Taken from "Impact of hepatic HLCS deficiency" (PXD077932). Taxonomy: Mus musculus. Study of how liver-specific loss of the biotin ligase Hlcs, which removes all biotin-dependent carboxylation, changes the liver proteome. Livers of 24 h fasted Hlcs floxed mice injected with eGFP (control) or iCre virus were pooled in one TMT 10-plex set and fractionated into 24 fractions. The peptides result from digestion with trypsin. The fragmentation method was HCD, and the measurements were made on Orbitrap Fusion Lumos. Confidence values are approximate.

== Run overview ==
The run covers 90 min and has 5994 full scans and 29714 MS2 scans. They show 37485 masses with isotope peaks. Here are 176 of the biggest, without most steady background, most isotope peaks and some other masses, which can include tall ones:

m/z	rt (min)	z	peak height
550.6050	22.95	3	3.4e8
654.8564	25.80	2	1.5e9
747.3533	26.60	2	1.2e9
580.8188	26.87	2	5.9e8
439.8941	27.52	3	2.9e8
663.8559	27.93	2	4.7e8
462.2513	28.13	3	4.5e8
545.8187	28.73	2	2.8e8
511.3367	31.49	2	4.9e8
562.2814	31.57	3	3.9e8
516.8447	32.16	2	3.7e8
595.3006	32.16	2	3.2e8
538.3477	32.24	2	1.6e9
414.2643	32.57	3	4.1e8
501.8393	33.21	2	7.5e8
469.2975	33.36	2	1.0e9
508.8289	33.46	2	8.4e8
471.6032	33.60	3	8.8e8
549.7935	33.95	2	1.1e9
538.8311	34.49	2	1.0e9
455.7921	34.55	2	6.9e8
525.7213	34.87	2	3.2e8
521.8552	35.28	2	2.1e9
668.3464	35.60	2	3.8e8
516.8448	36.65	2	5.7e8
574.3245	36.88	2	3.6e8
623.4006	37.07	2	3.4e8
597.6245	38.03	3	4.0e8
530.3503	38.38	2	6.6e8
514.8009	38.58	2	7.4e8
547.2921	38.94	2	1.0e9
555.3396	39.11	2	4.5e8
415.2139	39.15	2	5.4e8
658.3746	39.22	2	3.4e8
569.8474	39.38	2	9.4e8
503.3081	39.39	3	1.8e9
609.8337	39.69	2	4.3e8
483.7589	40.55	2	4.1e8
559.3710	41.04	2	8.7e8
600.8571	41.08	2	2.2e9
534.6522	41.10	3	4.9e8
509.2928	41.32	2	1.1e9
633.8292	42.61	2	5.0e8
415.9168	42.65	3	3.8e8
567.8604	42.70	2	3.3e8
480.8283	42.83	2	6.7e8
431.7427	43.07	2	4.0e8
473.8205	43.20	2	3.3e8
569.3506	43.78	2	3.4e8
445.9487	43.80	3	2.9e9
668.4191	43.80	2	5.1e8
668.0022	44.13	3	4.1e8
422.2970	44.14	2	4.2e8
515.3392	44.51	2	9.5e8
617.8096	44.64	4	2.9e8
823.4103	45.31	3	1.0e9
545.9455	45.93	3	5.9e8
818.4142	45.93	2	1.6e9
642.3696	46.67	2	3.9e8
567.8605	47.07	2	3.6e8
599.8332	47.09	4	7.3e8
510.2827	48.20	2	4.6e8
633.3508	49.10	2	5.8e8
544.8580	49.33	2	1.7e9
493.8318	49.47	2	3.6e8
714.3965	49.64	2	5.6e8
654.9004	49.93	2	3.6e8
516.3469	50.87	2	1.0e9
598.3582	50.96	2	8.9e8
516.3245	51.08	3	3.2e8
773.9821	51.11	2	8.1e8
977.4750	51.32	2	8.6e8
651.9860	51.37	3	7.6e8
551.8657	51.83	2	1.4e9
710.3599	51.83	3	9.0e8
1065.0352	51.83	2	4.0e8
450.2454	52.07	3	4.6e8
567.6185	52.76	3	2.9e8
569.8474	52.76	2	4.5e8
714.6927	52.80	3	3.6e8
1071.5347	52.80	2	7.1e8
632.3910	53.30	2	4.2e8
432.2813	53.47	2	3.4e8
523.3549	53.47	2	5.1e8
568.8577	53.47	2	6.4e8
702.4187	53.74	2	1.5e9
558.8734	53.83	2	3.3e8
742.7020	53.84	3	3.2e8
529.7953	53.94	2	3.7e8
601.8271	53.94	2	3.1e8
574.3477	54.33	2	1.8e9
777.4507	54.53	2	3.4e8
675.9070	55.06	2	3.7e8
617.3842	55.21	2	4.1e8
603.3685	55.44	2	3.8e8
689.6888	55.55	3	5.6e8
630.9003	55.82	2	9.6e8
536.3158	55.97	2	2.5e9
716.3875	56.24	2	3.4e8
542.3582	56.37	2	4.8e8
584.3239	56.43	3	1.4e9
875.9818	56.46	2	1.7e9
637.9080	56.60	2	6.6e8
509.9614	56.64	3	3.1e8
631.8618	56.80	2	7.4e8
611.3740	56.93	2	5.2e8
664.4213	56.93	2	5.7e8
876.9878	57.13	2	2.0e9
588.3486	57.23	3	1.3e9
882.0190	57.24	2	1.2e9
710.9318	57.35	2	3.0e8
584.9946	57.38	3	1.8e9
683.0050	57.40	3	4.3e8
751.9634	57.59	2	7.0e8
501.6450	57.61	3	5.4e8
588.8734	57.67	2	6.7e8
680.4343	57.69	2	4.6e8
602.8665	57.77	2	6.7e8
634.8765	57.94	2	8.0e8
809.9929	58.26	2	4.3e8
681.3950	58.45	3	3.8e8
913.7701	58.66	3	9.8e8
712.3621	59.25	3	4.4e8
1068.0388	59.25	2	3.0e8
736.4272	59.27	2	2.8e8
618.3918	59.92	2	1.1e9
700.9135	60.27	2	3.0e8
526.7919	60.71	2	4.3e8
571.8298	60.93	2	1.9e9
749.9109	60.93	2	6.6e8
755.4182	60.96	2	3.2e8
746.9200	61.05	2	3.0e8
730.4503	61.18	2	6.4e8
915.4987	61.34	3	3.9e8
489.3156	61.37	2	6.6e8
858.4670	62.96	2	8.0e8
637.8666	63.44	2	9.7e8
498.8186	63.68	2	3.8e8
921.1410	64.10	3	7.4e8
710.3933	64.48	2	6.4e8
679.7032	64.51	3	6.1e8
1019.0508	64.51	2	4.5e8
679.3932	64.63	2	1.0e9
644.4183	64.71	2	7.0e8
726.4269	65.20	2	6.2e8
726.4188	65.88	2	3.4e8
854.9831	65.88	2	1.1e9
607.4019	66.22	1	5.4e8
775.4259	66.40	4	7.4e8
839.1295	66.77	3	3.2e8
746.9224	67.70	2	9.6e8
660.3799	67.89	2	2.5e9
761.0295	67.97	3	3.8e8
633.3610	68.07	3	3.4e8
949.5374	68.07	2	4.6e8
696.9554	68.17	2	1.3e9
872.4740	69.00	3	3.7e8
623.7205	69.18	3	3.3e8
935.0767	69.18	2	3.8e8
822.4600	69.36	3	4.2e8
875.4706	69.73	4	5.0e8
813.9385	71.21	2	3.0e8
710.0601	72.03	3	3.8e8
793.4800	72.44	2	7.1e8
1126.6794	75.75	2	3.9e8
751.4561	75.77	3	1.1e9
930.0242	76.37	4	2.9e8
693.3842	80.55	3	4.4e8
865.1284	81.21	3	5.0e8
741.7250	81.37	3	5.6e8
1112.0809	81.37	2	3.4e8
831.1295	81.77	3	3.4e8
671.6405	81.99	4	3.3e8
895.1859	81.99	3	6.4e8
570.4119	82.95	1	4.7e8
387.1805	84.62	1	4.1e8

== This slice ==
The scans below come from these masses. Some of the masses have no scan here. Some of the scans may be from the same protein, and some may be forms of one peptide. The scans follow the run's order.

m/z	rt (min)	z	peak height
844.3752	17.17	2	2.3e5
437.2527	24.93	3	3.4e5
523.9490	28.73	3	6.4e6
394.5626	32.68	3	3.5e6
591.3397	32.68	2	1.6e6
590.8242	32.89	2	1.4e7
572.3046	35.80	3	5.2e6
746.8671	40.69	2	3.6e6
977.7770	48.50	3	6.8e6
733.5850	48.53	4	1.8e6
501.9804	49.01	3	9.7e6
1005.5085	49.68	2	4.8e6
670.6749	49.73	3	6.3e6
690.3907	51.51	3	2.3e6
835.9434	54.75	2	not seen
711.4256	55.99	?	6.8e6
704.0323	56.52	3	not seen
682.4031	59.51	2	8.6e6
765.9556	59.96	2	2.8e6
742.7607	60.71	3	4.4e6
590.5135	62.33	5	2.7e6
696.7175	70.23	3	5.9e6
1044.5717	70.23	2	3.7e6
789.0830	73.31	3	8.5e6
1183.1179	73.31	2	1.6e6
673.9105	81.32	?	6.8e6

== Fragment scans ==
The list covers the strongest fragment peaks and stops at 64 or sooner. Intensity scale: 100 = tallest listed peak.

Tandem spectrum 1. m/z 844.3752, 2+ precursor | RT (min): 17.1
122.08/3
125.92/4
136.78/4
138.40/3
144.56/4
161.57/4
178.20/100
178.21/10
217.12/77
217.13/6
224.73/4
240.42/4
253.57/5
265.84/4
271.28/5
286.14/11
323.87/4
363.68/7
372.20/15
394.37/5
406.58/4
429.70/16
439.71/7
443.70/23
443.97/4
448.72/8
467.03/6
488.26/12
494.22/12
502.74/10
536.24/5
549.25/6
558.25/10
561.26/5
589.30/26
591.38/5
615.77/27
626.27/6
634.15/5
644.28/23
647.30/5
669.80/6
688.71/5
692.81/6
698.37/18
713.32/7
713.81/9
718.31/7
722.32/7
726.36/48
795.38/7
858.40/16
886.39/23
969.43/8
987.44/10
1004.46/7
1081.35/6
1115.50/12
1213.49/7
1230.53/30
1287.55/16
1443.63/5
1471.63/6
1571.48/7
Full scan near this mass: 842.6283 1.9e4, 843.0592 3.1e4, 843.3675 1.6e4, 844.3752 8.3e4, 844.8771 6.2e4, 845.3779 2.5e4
Peak assignments: {"y2+": 217.12, "y3-H2O+": 286.14, "b2+": 488.26, "b6++": 494.22, "b7-H2O++": 549.25, "b7++": 558.25, "b3+": 589.30, "b8++": 615.77, "b9++": 644.28, "b10++": 692.81, "a4+": 698.37, "b4+": 726.36, "a5+": 858.40, "b5+": 886.39, "b6-H2O+": 969.43, "b6+": 987.44, "b7+": 1115.50, "b8-NH3+": 1213.49, "b8+": 1230.53, "b9+": 1287.55, "b11+": 1471.63}
Call: (tmt)-EETHC(cam)TQDGPSPT (99%)

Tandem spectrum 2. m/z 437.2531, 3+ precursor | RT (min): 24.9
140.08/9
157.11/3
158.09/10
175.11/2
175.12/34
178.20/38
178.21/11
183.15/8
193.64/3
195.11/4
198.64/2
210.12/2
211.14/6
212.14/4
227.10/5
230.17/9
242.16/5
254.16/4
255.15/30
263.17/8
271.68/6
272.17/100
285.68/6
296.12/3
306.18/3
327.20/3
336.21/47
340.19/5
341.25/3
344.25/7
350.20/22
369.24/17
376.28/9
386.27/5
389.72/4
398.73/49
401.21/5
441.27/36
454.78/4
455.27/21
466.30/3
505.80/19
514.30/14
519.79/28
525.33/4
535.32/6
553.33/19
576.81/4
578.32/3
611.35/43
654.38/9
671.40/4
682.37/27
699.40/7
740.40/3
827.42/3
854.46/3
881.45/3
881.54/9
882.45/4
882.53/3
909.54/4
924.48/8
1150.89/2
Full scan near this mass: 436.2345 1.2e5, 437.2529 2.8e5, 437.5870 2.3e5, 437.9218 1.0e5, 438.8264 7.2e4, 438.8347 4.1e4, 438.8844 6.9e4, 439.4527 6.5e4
Peak assignments: {"y1-H2O+": 157.11, "y1-NH3+": 158.09, "y1+": 175.12, "int(PL-CO)": 183.15, "b1++": 193.64, "int(PL)": 211.14, "int(EP)": 227.10, "tag ion": 230.17, "y2-H2O+": 254.16, "y2-NH3+": 255.15, "y2+": 272.17, "b3++": 285.68, "y5++": 306.18, "int(EPL)": 340.19, "b4++": 350.20, "b1+": 386.27, "b5-H2O++": 389.72, "b5++": 398.73, "y3+": 401.21, "b6++": 455.27, "b2-NH3+": 466.30, "y4+": 514.30, "b7++": 519.79, "b3-NH3+": 553.33, "y5+": 611.35, "a4+": 671.40, "b4-NH3+": 682.37, "b4+": 699.40, "y6+": 740.40, "y7+": 827.42, "a6+": 881.54, "b6+": 909.54, "y8+": 924.48}
Call: (tmt)-RPSEPLEPR (99%)

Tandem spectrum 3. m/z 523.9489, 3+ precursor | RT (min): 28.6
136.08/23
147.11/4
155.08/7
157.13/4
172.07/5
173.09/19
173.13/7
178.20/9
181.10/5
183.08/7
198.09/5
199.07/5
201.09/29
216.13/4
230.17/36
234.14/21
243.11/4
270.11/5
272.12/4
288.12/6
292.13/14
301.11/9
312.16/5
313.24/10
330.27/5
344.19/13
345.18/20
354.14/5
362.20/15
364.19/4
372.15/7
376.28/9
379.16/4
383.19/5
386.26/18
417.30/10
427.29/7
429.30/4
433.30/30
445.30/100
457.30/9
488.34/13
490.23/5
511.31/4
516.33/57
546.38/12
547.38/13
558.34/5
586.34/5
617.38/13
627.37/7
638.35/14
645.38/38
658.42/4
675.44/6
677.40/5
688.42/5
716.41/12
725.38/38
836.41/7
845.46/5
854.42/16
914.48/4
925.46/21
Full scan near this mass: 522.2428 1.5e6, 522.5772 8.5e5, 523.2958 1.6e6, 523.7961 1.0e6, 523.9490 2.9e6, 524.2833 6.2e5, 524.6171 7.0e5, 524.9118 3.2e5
Peak assignments: -
Call: no reliable match

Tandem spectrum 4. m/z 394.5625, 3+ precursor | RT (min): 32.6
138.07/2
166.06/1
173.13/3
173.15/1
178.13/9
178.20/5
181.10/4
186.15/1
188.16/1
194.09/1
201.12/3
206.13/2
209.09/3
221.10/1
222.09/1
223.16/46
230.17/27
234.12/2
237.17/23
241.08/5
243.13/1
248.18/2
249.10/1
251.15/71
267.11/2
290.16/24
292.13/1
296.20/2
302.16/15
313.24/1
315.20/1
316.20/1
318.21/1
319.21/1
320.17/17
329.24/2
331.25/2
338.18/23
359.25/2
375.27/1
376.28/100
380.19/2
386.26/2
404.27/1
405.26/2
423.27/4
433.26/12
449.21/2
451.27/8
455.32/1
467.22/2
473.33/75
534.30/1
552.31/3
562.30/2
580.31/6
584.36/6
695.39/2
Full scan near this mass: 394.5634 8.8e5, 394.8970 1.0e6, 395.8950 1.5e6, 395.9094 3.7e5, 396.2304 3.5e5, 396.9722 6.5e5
Peak assignments: {"int(LS-CO)": 173.13, "int(LS)": 201.12, "a2+": 223.16, "tag ion": 230.17, "y2++": 237.17, "int(LE)": 243.13, "b2+": 251.15, "b3-H2O+": 320.17, "b3+": 338.18, "y1-NH3+": 359.25, "y1+": 376.28, "a4+": 423.27, "b4-H2O+": 433.26, "b4+": 451.27, "y2-H2O+": 455.32, "y2+": 473.33, "a5+": 552.31, "b5-H2O+": 562.30, "b5+": 580.31, "y3-H2O+": 584.36}
Call: HLSLEEPK(tmt) (99%)

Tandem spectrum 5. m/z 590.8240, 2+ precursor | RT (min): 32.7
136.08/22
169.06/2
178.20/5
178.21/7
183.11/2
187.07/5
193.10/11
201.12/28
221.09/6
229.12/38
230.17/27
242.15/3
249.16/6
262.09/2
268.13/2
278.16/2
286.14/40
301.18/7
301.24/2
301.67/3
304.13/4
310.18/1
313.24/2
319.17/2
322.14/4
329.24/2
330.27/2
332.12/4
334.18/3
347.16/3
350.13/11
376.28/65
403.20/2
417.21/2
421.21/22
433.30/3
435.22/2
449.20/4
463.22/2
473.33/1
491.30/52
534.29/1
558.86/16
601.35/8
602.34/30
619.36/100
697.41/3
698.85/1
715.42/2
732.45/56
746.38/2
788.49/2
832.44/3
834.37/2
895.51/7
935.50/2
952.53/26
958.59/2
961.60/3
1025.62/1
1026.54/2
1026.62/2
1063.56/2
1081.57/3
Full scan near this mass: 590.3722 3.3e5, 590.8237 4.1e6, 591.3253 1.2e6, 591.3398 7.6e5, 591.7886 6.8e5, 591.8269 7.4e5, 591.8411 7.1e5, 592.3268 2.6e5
Peak assignments: {"imm Y": 136.08, "int(EG-H2O)": 169.06, "int(EG)": 187.07, "int(GY-CO)": 193.10, "a2+": 201.12, "int(GY)": 221.09, "b2+": 229.12, "tag ion": 230.17, "int(IQ)": 242.15, "b3-H2O+": 268.13, "b3+": 286.14, "int(EGY-H2O)": 332.12, "int(GYI)": 334.18, "int(EGY)": 350.13, "y1+": 376.28, "a4+": 421.21, "b4+": 449.20, "int(EGYI)": 463.22, "y2+": 491.30, "y3-H2O+": 601.35, "y3-NH3+": 602.34, "y3+": 619.36, "y4-NH3+": 715.42, "y4+": 732.45, "y5+": 895.51, "y6-NH3+": 935.50, "y6+": 952.53, "y7-H2O+": 1063.56, "y7+": 1081.57}
Call: VEGYIQDK(tmt) (99%)

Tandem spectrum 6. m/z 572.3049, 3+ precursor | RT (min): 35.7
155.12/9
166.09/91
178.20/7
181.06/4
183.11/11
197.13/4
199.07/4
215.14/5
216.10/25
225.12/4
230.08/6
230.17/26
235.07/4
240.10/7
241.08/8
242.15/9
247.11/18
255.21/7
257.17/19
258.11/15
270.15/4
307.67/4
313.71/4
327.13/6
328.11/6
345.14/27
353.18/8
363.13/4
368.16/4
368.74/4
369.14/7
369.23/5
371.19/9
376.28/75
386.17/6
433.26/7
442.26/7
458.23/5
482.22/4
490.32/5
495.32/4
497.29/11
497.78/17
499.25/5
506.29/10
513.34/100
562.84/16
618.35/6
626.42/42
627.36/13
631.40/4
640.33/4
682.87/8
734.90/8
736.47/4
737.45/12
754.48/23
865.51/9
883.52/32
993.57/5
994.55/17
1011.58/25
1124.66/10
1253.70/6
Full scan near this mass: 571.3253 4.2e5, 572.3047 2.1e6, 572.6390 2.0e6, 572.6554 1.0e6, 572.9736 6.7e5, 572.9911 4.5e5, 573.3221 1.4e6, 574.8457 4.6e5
Peak assignments: {"b2-CH4SO+": 183.11, "int(SQ)": 216.10, "tag ion": 230.17, "int(M(ox)S)": 235.07, "int(QE-H2O)": 240.10, "int(IQ)": 242.15, "b2+": 247.11, "y2++": 257.17, "int(QE)": 258.11, "b3-CH4SO+": 270.15, "y3++": 313.71, "int(SQE-H2O)": 327.13, "int(SQE)": 345.14, "int(QEI-H2O)": 353.18, "int(M(ox)SQ)": 363.13, "int(QEQ-H2O)": 368.16, "y4-NH3++": 369.23, "int(QEI)": 371.19, "y1+": 376.28, "int(QEQ)": 386.17, "y5-H2O++": 433.26, "y5++": 442.26, "int(SQEI)": 458.23, "y2-H2O+": 495.32, "y6-H2O++": 497.29, "y6-NH3++": 497.78, "int(QEIQ)": 499.25, "y6++": 506.29, "y2+": 513.34, "y7++": 562.84, "y8-H2O++": 618.35, "y3+": 626.42, "y8++": 627.36, "b6-CH4SO+": 640.33, "y9-NH3++": 682.87, "y10++": 734.90, "y4-H2O+": 736.47, "y4-NH3+": 737.45, "y4+": 754.48, "y5-H2O+": 865.51, "y5+": 883.52, "y6-H2O+": 993.57, "y6-NH3+": 994.55, "y6+": 1011.58, "y7+": 1124.66, "y8+": 1253.70}
Call: VM(ox)SQEIQEQLHK(tmt) (99%)

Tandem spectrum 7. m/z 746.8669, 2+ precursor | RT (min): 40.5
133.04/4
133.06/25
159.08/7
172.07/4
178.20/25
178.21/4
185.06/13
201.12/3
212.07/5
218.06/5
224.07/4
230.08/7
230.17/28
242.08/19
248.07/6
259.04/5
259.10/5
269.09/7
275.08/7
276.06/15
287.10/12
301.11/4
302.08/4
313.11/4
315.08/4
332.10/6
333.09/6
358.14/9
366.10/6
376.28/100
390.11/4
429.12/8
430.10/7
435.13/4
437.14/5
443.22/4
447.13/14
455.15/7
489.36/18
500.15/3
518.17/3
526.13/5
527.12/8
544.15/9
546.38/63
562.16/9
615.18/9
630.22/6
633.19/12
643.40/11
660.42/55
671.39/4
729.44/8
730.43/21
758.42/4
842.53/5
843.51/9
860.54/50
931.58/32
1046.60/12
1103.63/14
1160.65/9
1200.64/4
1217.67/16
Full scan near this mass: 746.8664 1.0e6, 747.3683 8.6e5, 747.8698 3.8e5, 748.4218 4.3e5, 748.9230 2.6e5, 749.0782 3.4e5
Peak assignments: {"imm C(cam)": 133.04, "int(NG)": 172.07, "int(LS)": 201.12, "int(C(cam)G)": 218.06, "int(GGD)": 230.08, "tag ion": 230.17, "a2+": 248.07, "int(SNG)": 259.10, "int(C(cam)GG)": 275.08, "b2+": 276.06, "int(GGGD)": 287.10, "int(GGDA)": 301.11, "b3-H2O+": 315.08, "int(C(cam)GGG)": 332.10, "b3+": 333.09, "y1+": 376.28, "b4+": 390.11, "b5-H2O+": 429.12, "b5+": 447.13, "y2+": 489.36, "b6-H2O+": 544.15, "y3+": 546.38, "b6+": 562.16, "b7-H2O+": 615.18, "b7+": 633.19, "y4-NH3+": 643.40, "y4+": 660.42, "y5-H2O+": 729.44, "y5-NH3+": 730.43, "y6-H2O+": 842.53, "y6-NH3+": 843.51, "y6+": 860.54, "y7+": 931.58, "y8+": 1046.60, "y9+": 1103.63, "y10+": 1160.65, "y11-NH3+": 1200.64, "y11+": 1217.67}
Call: DC(cam)GGGDALSNGIK(tmt) (99%)

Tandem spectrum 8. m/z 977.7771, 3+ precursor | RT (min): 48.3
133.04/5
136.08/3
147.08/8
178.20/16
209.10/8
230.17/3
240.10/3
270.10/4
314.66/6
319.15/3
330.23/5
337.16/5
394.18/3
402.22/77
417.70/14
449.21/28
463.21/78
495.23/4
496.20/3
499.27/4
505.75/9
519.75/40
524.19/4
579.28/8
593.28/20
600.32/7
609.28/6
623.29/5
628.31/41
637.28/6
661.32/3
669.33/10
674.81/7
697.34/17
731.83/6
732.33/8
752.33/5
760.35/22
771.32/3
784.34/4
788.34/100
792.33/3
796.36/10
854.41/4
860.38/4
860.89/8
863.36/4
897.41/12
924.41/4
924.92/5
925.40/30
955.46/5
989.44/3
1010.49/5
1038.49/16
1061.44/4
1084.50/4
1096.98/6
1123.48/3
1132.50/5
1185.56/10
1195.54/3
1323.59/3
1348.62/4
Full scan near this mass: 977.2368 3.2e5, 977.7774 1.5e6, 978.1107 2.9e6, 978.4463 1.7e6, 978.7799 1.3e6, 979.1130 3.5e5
Peak assignments: {"imm C(cam)": 133.04, "imm Y": 136.08, "y1+": 147.08, "int(AH)": 209.10, "tag ion": 230.17, "int(HAQ)": 337.16, "b2+": 402.22, "b6++": 463.21, "b3+": 499.27, "b7++": 519.75, "int(PEC(cam)H)": 524.19, "b8++": 593.28, "a4+": 600.32, "b4+": 628.31, "int(PEC(cam)HL)": 637.28, "y6+": 669.33, "b9++": 674.81, "b10++": 731.83, "b10++ iso1": 732.33, "a5+": 760.35, "int(PEC(cam)HLF)": 784.34, "b5+": 788.34, "b11++": 796.36, "y9+": 854.41, "b12++": 860.38, "b12++ iso1": 860.89, "a6+": 897.41, "b13++": 924.41, "b13++ iso1": 924.92, "b6+": 925.40, "y10+": 955.46, "a7+": 1010.49, "b7+": 1038.49, "y11+": 1084.50, "b18-NH3++": 1123.48, "b8+": 1185.56, "y12-NH3+": 1195.54, "y13-NH3+": 1323.59, "b9+": 1348.62}
Call: (tmt)-GDPEC(cam)HLFYNEQQETGGAHAQSVQ (99%)

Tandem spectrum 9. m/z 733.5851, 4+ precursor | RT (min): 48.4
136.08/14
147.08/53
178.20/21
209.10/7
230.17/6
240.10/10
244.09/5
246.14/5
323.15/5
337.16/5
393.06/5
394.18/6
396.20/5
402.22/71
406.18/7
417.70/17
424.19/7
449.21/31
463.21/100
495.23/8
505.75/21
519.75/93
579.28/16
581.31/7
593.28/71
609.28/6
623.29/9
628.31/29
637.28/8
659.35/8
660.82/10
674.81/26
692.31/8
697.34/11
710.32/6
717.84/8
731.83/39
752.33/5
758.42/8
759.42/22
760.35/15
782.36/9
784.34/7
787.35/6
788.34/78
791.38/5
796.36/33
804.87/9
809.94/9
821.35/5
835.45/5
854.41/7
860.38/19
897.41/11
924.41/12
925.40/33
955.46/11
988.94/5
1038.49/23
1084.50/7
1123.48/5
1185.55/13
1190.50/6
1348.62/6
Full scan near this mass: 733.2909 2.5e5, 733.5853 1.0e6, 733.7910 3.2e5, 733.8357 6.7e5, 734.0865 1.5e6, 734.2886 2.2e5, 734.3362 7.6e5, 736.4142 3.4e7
The same neutral mass as scan 8, at another charge and at about the same time. Shared peaks include that scan's b10++, b11++, b12++, b13++, y1+, y9+, y10+ and y11+.
Peak assignments: {"imm Y": 136.08, "y1+": 147.08, "int(AH)": 209.10, "tag ion": 230.17, "int(NE)": 244.09, "y2+": 246.14, "int(GGAH)": 323.15, "int(HAQ)": 337.16, "b2+": 402.22, "int(HAQS)": 424.19, "b6++": 463.21, "b7++": 519.75, "b8++": 593.28, "b4+": 628.31, "int(PEC(cam)HL)": 637.28, "b9++": 674.81, "b10++": 731.83, "a5+": 760.35, "int(PEC(cam)HLF)": 784.34, "b11-H2O++": 787.35, "b5+": 788.34, "b11++": 796.36, "y9+": 854.41, "b12++": 860.38, "a6+": 897.41, "b13++": 924.41, "b6+": 925.40, "y10+": 955.46, "b14++": 988.94, "b7+": 1038.49, "y11+": 1084.50, "b18-NH3++": 1123.48, "b8+": 1185.55, "b9+": 1348.62}
Call: (tmt)-GDPEC(cam)HLFYNEQQETGGAHAQSVQ (99%)

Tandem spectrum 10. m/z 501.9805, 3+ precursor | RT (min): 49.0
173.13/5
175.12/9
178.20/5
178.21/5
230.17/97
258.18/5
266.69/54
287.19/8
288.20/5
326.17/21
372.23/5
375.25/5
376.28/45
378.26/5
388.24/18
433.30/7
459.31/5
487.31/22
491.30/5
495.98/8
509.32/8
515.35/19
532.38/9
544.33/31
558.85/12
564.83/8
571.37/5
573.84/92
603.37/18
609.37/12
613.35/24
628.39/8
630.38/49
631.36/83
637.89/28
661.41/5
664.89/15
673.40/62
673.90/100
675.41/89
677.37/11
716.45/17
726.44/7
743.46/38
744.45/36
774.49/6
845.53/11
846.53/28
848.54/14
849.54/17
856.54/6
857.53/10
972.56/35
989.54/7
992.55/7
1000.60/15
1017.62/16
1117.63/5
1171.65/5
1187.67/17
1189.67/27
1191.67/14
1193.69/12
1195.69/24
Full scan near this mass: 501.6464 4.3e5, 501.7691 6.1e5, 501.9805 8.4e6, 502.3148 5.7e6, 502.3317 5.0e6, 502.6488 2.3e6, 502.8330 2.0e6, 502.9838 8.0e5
Peak assignments: {"tag ion": 230.17, "y2-NH3++": 258.18, "y2++": 266.69, "b1+": 287.19, "y4-NH3++": 372.23, "y1+": 376.28, "b2+": 388.24, "a3+": 459.31, "b3+": 487.31, "precursor-H2O+++": 495.98, "y7++": 509.32, "y2-NH3+": 515.35, "y2+": 532.38, "b4+": 544.33, "y8++": 558.85, "b9++": 564.83, "a5+": 603.37, "y9++": 609.37, "b5-H2O+": 613.35, "y3-NH3+": 630.38, "b5+": 631.36, "a6+": 716.45, "b6-H2O+": 726.44, "y4-NH3+": 743.46, "b6+": 744.45, "y5-NH3+": 856.54, "b7+": 857.53, "b8+": 972.56, "y7-NH3+": 1000.60, "y7+": 1017.62}
Call: (tmt)-GTVGSILDRK(tmt) (99%)

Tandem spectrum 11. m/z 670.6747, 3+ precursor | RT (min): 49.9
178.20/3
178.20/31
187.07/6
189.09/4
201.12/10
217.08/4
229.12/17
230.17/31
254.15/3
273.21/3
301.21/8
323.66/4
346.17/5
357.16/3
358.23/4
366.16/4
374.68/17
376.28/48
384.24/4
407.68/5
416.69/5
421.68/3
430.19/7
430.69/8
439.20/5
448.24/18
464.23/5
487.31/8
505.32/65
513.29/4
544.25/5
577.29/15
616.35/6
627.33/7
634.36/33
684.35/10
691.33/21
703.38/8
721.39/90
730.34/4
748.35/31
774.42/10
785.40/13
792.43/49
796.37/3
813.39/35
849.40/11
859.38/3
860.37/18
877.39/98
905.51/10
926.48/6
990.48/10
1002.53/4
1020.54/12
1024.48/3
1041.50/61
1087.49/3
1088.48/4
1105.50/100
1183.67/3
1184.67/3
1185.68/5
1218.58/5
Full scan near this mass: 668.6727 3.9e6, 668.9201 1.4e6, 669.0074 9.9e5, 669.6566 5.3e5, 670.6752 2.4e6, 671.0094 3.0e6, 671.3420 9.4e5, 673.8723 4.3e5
Peak assignments: {"int(GE)": 187.07, "int(SE-CO)": 189.09, "int(ID-CO)": 201.12, "int(SE)": 217.08, "int(ID)": 229.12, "tag ion": 230.17, "a1+": 273.21, "b1+": 301.21, "y1+": 376.28, "b2-CH4SO+": 384.24, "b2+": 448.24, "y2-H2O+": 487.31, "y2+": 505.32, "b3-CH4SO+": 513.29, "b3+": 577.29, "y3-H2O+": 616.35, "b4-CH4SO+": 627.33, "y3+": 634.36, "b5-CH4SO+": 684.35, "b4+": 691.33, "y4-H2O+": 703.38, "y4+": 721.39, "b5-H2O+": 730.34, "b5+": 748.35, "y5-H2O+": 774.42, "y5+": 792.43, "b6-CH4SO+": 813.39, "a6+": 849.40, "b6-H2O+": 859.38, "b6-NH3+": 860.37, "b6+": 877.39, "y6+": 905.51, "b7-CH4SO+": 926.48, "b7+": 990.48, "y7-H2O+": 1002.53, "y7+": 1020.54, "b8-CH4SO+": 1041.50, "b8-H2O+": 1087.49, "b8-NH3+": 1088.48, "b8+": 1105.50, "b9+": 1218.58}
Call: (tmt)-AM(ox)ENGEIDLASEEK(tmt) (99%)

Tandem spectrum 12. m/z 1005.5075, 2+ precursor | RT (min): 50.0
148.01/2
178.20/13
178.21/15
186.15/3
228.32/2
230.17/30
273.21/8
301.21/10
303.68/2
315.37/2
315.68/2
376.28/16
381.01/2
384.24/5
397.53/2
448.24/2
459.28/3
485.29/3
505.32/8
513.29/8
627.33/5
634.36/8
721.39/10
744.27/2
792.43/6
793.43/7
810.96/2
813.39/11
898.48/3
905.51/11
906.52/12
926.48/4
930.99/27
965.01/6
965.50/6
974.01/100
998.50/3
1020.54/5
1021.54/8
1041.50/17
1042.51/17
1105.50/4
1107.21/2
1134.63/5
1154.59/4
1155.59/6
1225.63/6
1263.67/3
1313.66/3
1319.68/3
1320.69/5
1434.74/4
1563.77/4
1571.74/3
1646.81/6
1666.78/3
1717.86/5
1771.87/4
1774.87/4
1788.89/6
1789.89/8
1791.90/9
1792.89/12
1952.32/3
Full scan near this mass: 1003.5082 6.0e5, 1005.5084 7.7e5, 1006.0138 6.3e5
Same neutral mass as scan 11, at another charge and at about the same time. The peaks in common include that scan's b8+, y1+, y2+, y3+, y4+, y5+, y6+ and y7+.
Peak assignments: {"tag ion": 230.17, "a1+": 273.21, "b1+": 301.21, "y1+": 376.28, "b2-CH4SO+": 384.24, "b2+": 448.24, "y2+": 505.32, "b3-CH4SO+": 513.29, "b4-CH4SO+": 627.33, "y3+": 634.36, "y4+": 721.39, "y5+": 792.43, "b6-CH4SO+": 813.39, "y6+": 905.51, "y6+ iso1": 906.52, "b7-CH4SO+": 926.48, "y7+": 1020.54, "b8-CH4SO+": 1041.50, "b8-CH4SO+ iso1": 1042.51, "b8+": 1105.50, "b9-CH4SO+": 1154.59, "b10-CH4SO+": 1225.63, "y10+": 1319.68}
Call: (tmt)-AM(ox)ENGEIDLASEEK(tmt) (99%)

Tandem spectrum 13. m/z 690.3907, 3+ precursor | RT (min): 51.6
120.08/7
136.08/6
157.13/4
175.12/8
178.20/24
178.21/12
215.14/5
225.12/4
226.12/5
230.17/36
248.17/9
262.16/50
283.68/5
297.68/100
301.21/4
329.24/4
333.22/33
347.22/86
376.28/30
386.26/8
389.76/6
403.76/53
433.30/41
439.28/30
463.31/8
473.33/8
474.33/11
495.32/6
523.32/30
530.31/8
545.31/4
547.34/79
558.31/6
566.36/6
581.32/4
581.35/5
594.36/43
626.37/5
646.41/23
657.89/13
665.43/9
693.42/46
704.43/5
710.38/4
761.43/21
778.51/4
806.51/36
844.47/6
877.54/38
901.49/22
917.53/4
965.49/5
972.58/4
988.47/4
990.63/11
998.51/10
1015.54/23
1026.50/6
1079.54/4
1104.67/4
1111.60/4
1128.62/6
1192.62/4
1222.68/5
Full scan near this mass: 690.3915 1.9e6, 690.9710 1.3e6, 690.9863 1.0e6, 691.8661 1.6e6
Peak assignments: {"tag ion": 230.17, "b3++": 262.16, "b4++": 297.68, "b1+": 329.24, "b5++": 347.22, "y1+": 376.28, "b2+": 386.26, "b6++": 403.76, "y2+": 433.30, "b7++": 439.28, "a3+": 495.32, "b3+": 523.32, "y3-NH3+": 530.31, "y3+": 547.34, "a4+": 566.36, "b10++": 581.35, "b4+": 594.36, "y4+": 646.41, "a5+": 665.43, "b5+": 693.42, "y5+": 761.43, "a6+": 778.51, "b6+": 806.51, "y6-CH4SO+": 844.47, "b7+": 877.54, "y7-CH4SO+": 901.49, "y7+": 965.49, "b8+": 990.63, "y8-CH4SO+": 1015.54, "y8+": 1079.54, "b9+": 1104.67, "y9-CH4SO+": 1128.62, "y9+": 1192.62}
Call: (tmt)-VGHAVLAINGM(ox)DVNGK(tmt) (99%)

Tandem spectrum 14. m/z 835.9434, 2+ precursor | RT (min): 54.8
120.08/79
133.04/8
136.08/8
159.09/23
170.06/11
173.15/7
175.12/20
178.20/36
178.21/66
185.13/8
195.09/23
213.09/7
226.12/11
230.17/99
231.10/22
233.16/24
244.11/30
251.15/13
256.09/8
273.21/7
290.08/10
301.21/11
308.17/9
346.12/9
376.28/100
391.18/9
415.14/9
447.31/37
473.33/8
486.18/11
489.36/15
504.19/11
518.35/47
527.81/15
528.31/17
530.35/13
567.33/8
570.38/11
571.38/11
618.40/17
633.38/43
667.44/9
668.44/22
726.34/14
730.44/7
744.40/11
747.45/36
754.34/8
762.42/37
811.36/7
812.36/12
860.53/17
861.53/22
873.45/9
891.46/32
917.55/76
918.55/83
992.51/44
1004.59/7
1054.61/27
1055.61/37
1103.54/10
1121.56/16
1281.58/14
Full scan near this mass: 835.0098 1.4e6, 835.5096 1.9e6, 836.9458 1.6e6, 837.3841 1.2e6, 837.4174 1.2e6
Peak assignments: {"b2-H2O+": 213.09, "tag ion": 230.17, "b2+": 231.10, "int(LHG)": 308.17, "b3+": 346.12, "y1+": 376.28, "b4-H2O+": 415.14, "b5-H2O+": 486.18, "y2+": 489.36, "b5+": 504.19, "y7++": 527.81, "y7++ iso1": 528.31, "y3+": 618.40, "a7+": 726.34, "y4+": 747.45, "b7+": 754.34, "b8+": 811.36, "y5+": 860.53, "y6+": 917.55, "y6+ iso1": 918.55, "y7+": 1054.61}
Call: TEDSALHGIEELK(tmt) (99%)

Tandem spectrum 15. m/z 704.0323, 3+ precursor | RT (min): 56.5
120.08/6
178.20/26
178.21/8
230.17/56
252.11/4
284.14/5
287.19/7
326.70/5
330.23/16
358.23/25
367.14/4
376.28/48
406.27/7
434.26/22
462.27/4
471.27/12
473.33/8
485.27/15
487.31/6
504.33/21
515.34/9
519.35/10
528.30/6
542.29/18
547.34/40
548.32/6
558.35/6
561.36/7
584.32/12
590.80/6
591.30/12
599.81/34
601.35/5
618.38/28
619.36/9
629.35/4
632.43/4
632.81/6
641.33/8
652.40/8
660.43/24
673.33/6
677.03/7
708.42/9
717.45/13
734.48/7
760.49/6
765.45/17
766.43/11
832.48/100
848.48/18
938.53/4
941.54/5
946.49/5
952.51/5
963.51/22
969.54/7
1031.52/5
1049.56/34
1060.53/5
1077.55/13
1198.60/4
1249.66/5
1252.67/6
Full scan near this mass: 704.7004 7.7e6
Peak assignments: {"imm F": 120.08, "tag ion": 230.17, "int(HN)": 252.11, "b1+": 287.19, "int(DHN)": 367.14, "y1+": 376.28, "a2+": 406.27, "b2+": 434.26, "b7++": 485.27, "y2-NH3+": 487.31, "y2+": 504.33, "a3+": 519.35, "b8++": 542.29, "b3+": 547.34, "b9-H2O++": 590.80, "b9-NH3++": 591.30, "b9++": 599.81, "y3-NH3+": 601.35, "y3+": 618.38, "a4+": 632.43, "b4+": 660.43, "b10++": 673.33, "b5+": 717.45, "y4+": 765.45, "b6+": 832.48, "y5-CH4SO+": 848.48, "a7+": 941.54, "y6-CH4SO+": 963.51, "b7+": 969.54, "y7-CH4SO+": 1077.55, "b9+": 1198.60}
Call: (tmt)-GFLIGDHNDM(ox)FNQK(tmt) (99%)

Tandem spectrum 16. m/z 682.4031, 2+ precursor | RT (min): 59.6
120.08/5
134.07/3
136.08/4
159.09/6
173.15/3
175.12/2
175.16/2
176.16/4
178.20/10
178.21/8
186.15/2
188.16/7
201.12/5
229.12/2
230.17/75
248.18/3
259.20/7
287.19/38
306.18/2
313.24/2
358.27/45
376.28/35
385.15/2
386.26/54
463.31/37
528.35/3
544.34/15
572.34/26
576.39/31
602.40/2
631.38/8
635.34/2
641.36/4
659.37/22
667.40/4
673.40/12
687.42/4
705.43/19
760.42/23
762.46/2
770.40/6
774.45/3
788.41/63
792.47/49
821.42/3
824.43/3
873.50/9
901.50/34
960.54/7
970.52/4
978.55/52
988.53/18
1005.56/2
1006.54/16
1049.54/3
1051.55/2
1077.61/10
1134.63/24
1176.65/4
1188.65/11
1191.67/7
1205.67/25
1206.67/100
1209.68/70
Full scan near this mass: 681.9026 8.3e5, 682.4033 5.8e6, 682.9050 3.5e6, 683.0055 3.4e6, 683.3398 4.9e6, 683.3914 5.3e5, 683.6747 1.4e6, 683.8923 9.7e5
Peak assignments: {"imm W": 159.09, "int(LS)": 201.12, "tag ion": 230.17, "a1+": 259.20, "b1+": 287.19, "a2+": 358.27, "y1+": 376.28, "b2+": 386.26, "y2+": 463.31, "a3+": 544.34, "b3+": 572.34, "y3+": 576.39, "a4+": 631.38, "b4-H2O+": 641.36, "b4+": 659.37, "precursor-H2O++": 673.40, "y4-H2O+": 687.42, "y4+": 705.43, "a5+": 760.42, "b5-H2O+": 770.40, "y5-H2O+": 774.45, "b5+": 788.41, "y5+": 792.47, "a6+": 873.50, "b6+": 901.50, "y6-H2O+": 960.54, "b7-H2O+": 970.52, "y6+": 978.55, "b7+": 988.53, "y7+": 1077.61}
Call: (tmt)-GVWSELSK(tmt) (99%)

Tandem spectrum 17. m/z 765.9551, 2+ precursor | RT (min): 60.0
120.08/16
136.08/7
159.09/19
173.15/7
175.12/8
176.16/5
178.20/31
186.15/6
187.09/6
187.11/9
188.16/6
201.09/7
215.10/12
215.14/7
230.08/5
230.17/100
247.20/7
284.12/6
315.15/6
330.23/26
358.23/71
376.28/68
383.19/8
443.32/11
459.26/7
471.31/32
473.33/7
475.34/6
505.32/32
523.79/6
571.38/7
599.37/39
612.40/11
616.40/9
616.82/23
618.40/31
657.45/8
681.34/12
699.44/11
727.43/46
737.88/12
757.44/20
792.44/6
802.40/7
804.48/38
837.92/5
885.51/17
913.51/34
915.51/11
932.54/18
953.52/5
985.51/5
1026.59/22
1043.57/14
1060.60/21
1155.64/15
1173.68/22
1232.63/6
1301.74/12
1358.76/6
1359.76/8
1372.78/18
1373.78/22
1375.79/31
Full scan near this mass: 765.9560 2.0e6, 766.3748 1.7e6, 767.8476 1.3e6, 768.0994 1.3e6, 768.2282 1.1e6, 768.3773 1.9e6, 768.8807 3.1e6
Peak assignments: {"imm W": 159.09, "tag ion": 230.17, "int(QW)": 315.15, "a1+": 330.23, "b1+": 358.23, "y1+": 376.28, "a2+": 443.32, "b2+": 471.31, "y2+": 505.32, "a3+": 571.38, "b3+": 599.37, "y3+": 618.40, "a4+": 699.44, "b4+": 727.43, "precursor-NH3++": 757.44, "y4+": 804.48, "a5+": 885.51, "b5+": 913.51, "y5-NH3+": 915.51, "y5+": 932.54, "b6+": 1026.59, "y6-NH3+": 1043.57, "y6+": 1060.60, "b7+": 1155.64, "y7+": 1173.68}
Call: (tmt)-QIQQWIEK(tmt) (99%)

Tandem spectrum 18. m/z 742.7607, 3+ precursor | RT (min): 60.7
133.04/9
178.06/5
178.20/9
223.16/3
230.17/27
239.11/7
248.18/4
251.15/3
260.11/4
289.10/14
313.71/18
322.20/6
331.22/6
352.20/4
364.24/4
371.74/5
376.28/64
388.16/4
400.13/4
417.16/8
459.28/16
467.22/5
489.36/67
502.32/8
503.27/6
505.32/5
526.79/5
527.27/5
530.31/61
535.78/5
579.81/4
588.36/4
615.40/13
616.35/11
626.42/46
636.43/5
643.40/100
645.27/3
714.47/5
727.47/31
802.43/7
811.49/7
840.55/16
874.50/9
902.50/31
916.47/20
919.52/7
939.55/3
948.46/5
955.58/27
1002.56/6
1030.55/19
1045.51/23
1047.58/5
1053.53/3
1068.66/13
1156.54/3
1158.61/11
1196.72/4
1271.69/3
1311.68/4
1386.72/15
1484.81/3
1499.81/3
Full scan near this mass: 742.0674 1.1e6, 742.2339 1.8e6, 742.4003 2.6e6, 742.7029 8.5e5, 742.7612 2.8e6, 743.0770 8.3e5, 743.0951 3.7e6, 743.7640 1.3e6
Peak assignments: {"imm C(cam)": 133.04, "int(HL-CO)": 223.16, "tag ion": 230.17, "int(TH)": 239.11, "int(HL)": 251.15, "int(VC(cam))": 260.11, "int(C(cam)Q)": 289.10, "y3++": 313.71, "b1+": 331.22, "int(LTH)": 352.20, "y4++": 364.24, "y1+": 376.28, "int(VC(cam)Q)": 388.16, "int(C(cam)QQ)": 417.16, "b2+": 459.28, "int(DLTH)": 467.22, "y2+": 489.36, "a3+": 502.32, "b3+": 530.31, "a4+": 615.40, "y3+": 626.42, "b4+": 643.40, "y4+": 727.47, "y5+": 840.55, "a6+": 874.50, "b6+": 902.50, "y6+": 955.58, "a7+": 1002.56, "b7+": 1030.55, "y7+": 1068.66, "b8+": 1158.61, "y8+": 1196.72, "b9+": 1271.69, "b10+": 1386.72, "y10+": 1484.81, "b11+": 1499.81}
Call: (tmt)-TQAIVC(cam)QQLDLTHLK(tmt) (99%)

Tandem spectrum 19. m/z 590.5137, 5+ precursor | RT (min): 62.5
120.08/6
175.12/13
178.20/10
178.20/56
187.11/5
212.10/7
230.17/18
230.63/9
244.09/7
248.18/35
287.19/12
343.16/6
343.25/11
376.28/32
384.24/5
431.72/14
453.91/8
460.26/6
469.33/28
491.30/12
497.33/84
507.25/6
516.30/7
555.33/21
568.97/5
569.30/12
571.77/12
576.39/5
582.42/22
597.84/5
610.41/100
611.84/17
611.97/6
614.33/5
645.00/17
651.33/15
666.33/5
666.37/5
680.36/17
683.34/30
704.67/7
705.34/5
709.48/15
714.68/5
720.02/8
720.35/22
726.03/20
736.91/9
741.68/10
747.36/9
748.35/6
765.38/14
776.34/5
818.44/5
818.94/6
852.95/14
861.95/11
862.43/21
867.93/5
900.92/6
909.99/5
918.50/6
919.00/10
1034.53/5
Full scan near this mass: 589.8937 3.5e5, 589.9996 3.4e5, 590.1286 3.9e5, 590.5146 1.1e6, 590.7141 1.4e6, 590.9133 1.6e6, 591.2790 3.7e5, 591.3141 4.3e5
Peak assignments: {"tag ion": 230.17, "b1+": 343.25, "y1+": 376.28, "y5++": 431.72, "b10+++": 453.91, "y2+": 491.30, "b3+": 555.33, "b9++": 611.84, "y3+": 651.33, "b10++": 680.36, "b11++": 736.91, "y4-H2O+": 747.36, "y4-NH3+": 748.35, "y4+": 765.38, "b12++": 818.44, "b12++ iso1": 818.94, "b13-H2O++": 852.95, "b13++": 861.95, "y5+": 862.43, "b14-NH3++": 909.99, "b14++": 918.50, "b14++ iso1": 919.00}
Call: (tmt)-LPDDRGPLEHLYSLHIPNC(cam)DK(tmt) selected as M+1 (90%)

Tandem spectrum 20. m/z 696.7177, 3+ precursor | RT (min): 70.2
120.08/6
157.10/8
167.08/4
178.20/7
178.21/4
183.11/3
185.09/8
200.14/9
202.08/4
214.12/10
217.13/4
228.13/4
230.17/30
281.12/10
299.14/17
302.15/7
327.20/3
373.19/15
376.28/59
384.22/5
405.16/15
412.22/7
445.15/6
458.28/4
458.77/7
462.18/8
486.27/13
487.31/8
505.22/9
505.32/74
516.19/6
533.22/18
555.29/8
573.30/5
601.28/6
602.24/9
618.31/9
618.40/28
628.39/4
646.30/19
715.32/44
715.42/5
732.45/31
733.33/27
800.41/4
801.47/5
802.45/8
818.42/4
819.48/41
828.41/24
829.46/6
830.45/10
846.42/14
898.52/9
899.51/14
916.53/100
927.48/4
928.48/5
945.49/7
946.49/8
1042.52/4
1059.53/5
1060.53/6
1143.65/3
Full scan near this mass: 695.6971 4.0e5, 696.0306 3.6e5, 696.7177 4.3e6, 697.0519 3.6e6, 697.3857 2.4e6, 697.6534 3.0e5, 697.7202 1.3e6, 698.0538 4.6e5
Peak assignments: {"imm F": 120.08, "int(PS-CO)": 157.10, "int(PS-H2O)": 167.08, "int(PS)": 185.09, "int(NL-CO)": 200.14, "int(SN)": 202.08, "int(VN)": 214.12, "int(NL)": 228.13, "tag ion": 230.17, "int(PSN-H2O)": 281.12, "int(PSN)": 299.14, "int(PFG)": 302.15, "int(IVN)": 327.20, "int(PFGA)": 373.19, "y1+": 376.28, "b3+": 405.16, "int(NLPS)": 412.22, "y6++": 458.77, "b4+": 462.18, "int(PFGAL)": 486.27, "y2-H2O+": 487.31, "a5+": 505.22, "y2+": 505.32, "b5+": 533.22, "int(PFGALS)": 573.30, "a6+": 618.31, "y3+": 618.40, "b6+": 646.30, "b7-H2O+": 715.32, "y4-NH3+": 715.42, "y4+": 732.45, "b7+": 733.33, "y5-H2O+": 801.47, "y5-NH3+": 802.45, "a8+": 818.42, "y5+": 819.48, "b8-H2O+": 828.41, "b8+": 846.42, "y6-H2O+": 898.52, "y6-NH3+": 899.51, "y6+": 916.53, "b9-H2O+": 927.48, "b9-H2O+ iso1": 928.48, "b9+": 945.49, "b9+ iso1": 946.49, "b10+": 1059.53, "b10+ iso1": 1060.53, "y8+": 1143.65}
Call: C(cam)PFGALSIVNLPSNLEK(tmt) (99%)

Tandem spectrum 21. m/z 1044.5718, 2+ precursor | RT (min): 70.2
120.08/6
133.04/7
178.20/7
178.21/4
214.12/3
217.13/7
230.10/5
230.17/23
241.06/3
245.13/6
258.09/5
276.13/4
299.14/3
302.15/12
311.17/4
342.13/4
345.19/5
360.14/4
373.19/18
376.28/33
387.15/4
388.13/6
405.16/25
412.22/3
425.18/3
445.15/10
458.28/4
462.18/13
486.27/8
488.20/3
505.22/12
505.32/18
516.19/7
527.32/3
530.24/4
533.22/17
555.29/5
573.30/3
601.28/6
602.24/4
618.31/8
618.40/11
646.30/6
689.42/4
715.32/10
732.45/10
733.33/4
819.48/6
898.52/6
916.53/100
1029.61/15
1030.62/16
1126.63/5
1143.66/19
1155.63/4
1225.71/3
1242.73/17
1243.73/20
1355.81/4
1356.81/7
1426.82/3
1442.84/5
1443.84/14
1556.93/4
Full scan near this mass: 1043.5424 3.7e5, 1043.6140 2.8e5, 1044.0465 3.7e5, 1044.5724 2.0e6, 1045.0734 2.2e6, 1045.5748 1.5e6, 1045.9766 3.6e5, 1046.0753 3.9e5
Same neutral mass as scan 20, in a different charge state and at about the same time. Shared peaks include that scan's b7+, y1+, y2+, y3+, y4+, y5+, y6+ and y8+.
Peak assignments: {"imm F": 120.08, "a1+": 133.04, "int(VN)": 214.12, "int(PF-CO)": 217.13, "a2+": 230.10, "tag ion": 230.17, "int(PF)": 245.13, "b2+": 258.09, "int(FGA)": 276.13, "int(PSN)": 299.14, "int(PFG)": 302.15, "int(PFGA)": 373.19, "y1+": 376.28, "b3-H2O+": 387.15, "b3+": 405.16, "int(NLPS)": 412.22, "b4+": 462.18, "int(PFGAL)": 486.27, "a5+": 505.22, "y2+": 505.32, "b5+": 533.22, "int(PFGALS)": 573.30, "a6+": 618.31, "y3+": 618.40, "b6+": 646.30, "b7-H2O+": 715.32, "y4+": 732.45, "b7+": 733.33, "y5+": 819.48, "y6-H2O+": 898.52, "y6+": 916.53, "y7+": 1029.61, "y7+ iso1": 1030.62, "y8-NH3+": 1126.63, "y8+": 1143.66, "y9-NH3+": 1225.71, "y9+": 1242.73, "y9+ iso1": 1243.73, "y10+": 1355.81, "y11+": 1442.84}
Call: C(cam)PFGALSIVNLPSNLEK(tmt) (99%)

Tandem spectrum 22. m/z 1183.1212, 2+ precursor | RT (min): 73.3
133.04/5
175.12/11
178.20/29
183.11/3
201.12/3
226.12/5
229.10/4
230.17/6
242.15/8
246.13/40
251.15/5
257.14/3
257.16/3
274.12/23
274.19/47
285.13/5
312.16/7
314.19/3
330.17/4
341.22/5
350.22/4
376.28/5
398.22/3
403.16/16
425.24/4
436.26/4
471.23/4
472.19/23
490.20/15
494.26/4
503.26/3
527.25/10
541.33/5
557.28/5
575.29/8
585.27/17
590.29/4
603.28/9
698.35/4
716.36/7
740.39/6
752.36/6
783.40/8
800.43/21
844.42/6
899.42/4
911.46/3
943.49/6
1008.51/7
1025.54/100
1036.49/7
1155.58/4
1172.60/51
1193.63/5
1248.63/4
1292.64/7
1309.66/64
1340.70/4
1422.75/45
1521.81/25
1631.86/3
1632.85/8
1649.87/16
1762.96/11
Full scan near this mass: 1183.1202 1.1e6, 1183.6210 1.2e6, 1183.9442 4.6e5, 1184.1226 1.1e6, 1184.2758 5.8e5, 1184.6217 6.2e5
Peak assignments: {"a1+": 133.04, "y1+": 175.12, "int(SL-H2O)": 183.11, "int(SL)": 201.12, "int(PQ)": 226.12, "int(LQ)": 242.15, "a2+": 246.13, "int(IH)": 251.15, "int(HF-CO)": 257.14, "y2-NH3+": 257.16, "b2+": 274.12, "y2+": 274.19, "int(HF)": 285.13, "int(IES-H2O)": 312.16, "int(IES)": 330.17, "int(LQV)": 341.22, "int(VIH)": 350.22, "int(IHF)": 398.22, "b3+": 403.16, "int(PQPL)": 436.26, "b4-H2O+": 472.19, "b4+": 490.20, "y4+": 503.26, "int(PLSND)": 527.25, "a5+": 575.29, "b5-H2O+": 585.27, "y5+": 590.29, "b5+": 603.28, "b6-H2O+": 698.35, "b6+": 716.36, "y7+": 800.43, "b7+": 844.42, "y8-NH3+": 911.46, "b8+": 943.49, "y9-NH3+": 1008.51, "y9+": 1025.54, "y10-NH3+": 1155.58, "y10+": 1172.60, "b10+": 1193.63, "y11-NH3+": 1292.64, "y11+": 1309.66, "b11+": 1340.70, "y12+": 1422.75, "y13+": 1521.81, "y14-H2O+": 1631.86, "y14-NH3+": 1632.85, "y14+": 1649.87, "y15+": 1762.96}
Call: C(cam)IESLLQVIHFPQPLSNDVR (99%)

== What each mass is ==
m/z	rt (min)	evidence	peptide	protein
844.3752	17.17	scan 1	(tmt)-EETHC(cam)TQDGPSPT	Lamp1
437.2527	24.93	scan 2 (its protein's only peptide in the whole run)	(tmt)-RPSEPLEPR	Rufy3 (or a close relative) (rests on one peptide)
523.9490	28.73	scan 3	unknown	-
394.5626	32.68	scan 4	HLSLEEPK(tmt)	Igfbp2
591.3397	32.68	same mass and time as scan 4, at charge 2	HLSLEEPK(tmt)	Igfbp2
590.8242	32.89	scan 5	VEGYIQDK(tmt)	Osbpl1a (or a close relative)
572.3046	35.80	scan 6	VM(ox)SQEIQEQLHK(tmt)	Dync1h1
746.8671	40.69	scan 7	DC(cam)GGGDALSNGIK(tmt)	Osbpl1a
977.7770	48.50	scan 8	(tmt)-GDPEC(cam)HLFYNEQQETGGAHAQSVQ	Igfbp2
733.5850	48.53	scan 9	(tmt)-GDPEC(cam)HLFYNEQQETGGAHAQSVQ	Igfbp2
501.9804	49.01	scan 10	(tmt)-GTVGSILDRK(tmt)	Abce1
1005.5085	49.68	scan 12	(tmt)-AM(ox)ENGEIDLASEEK(tmt)	Osbpl1a
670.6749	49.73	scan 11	(tmt)-AM(ox)ENGEIDLASEEK(tmt)	Osbpl1a
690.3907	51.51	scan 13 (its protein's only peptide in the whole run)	(tmt)-VGHAVLAINGM(ox)DVNGK(tmt)	Trappc4 (rests on one peptide)
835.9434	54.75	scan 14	TEDSALHGIEELK(tmt)	Gckr
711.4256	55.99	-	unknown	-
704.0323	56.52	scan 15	(tmt)-GFLIGDHNDM(ox)FNQK(tmt)	Gckr
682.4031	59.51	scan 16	(tmt)-GVWSELSK(tmt)	Dync1h1
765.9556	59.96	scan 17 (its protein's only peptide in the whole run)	(tmt)-QIQQWIEK(tmt)	Mtif3 (rests on one peptide)
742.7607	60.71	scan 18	(tmt)-TQAIVC(cam)QQLDLTHLK(tmt)	Abce1
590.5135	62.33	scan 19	(tmt)-LPDDRGPLEHLYSLHIPNC(cam)DK(tmt) selected as M+1	Igfbp2
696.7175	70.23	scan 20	C(cam)PFGALSIVNLPSNLEK(tmt)	Abce1
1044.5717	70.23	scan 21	C(cam)PFGALSIVNLPSNLEK(tmt)	Abce1
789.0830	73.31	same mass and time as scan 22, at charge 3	C(cam)IESLLQVIHFPQPLSNDVR	Gckr
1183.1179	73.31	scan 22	C(cam)IESLLQVIHFPQPLSNDVR	Gckr
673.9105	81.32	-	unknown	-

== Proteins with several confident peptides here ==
- Scans 4, 8, 9 and 19: 3 peptides of Insulin-like growth factor-binding protein 2 (Igfbp2, P47877). These scans cover residues 189-196, 223-243 and 282-305 of its 305 residues.
- Scans 5, 7, 11 and 12: 3 peptides of Oxysterol-binding protein-related protein 1 (Osbpl1a, Q91XL9). These scans cover residues 519-531, 756-763 and 880-893 of its 950 residues. 1 of the peptides could also come from a close relative.
- Scans 6 and 16: 2 peptides of Cytoplasmic dynein 1 heavy chain 1 (Dync1h1, Q9JHU4). These scans cover residues 1329-1336 and 3253-3264 of its 4644 residues.
- Scans 10, 18, 20 and 21: 3 peptides of ATP-binding cassette sub-family E member 1 (Abce1, P61222). These scans cover residues 65-81, 182-191 and 196-210 of its 599 residues.
- Scans 14, 15 and 22: 3 peptides of Glucokinase regulatory protein (Gckr, Q91X44). These scans cover residues 152-164, 362-375 and 534-553 of its 623 residues.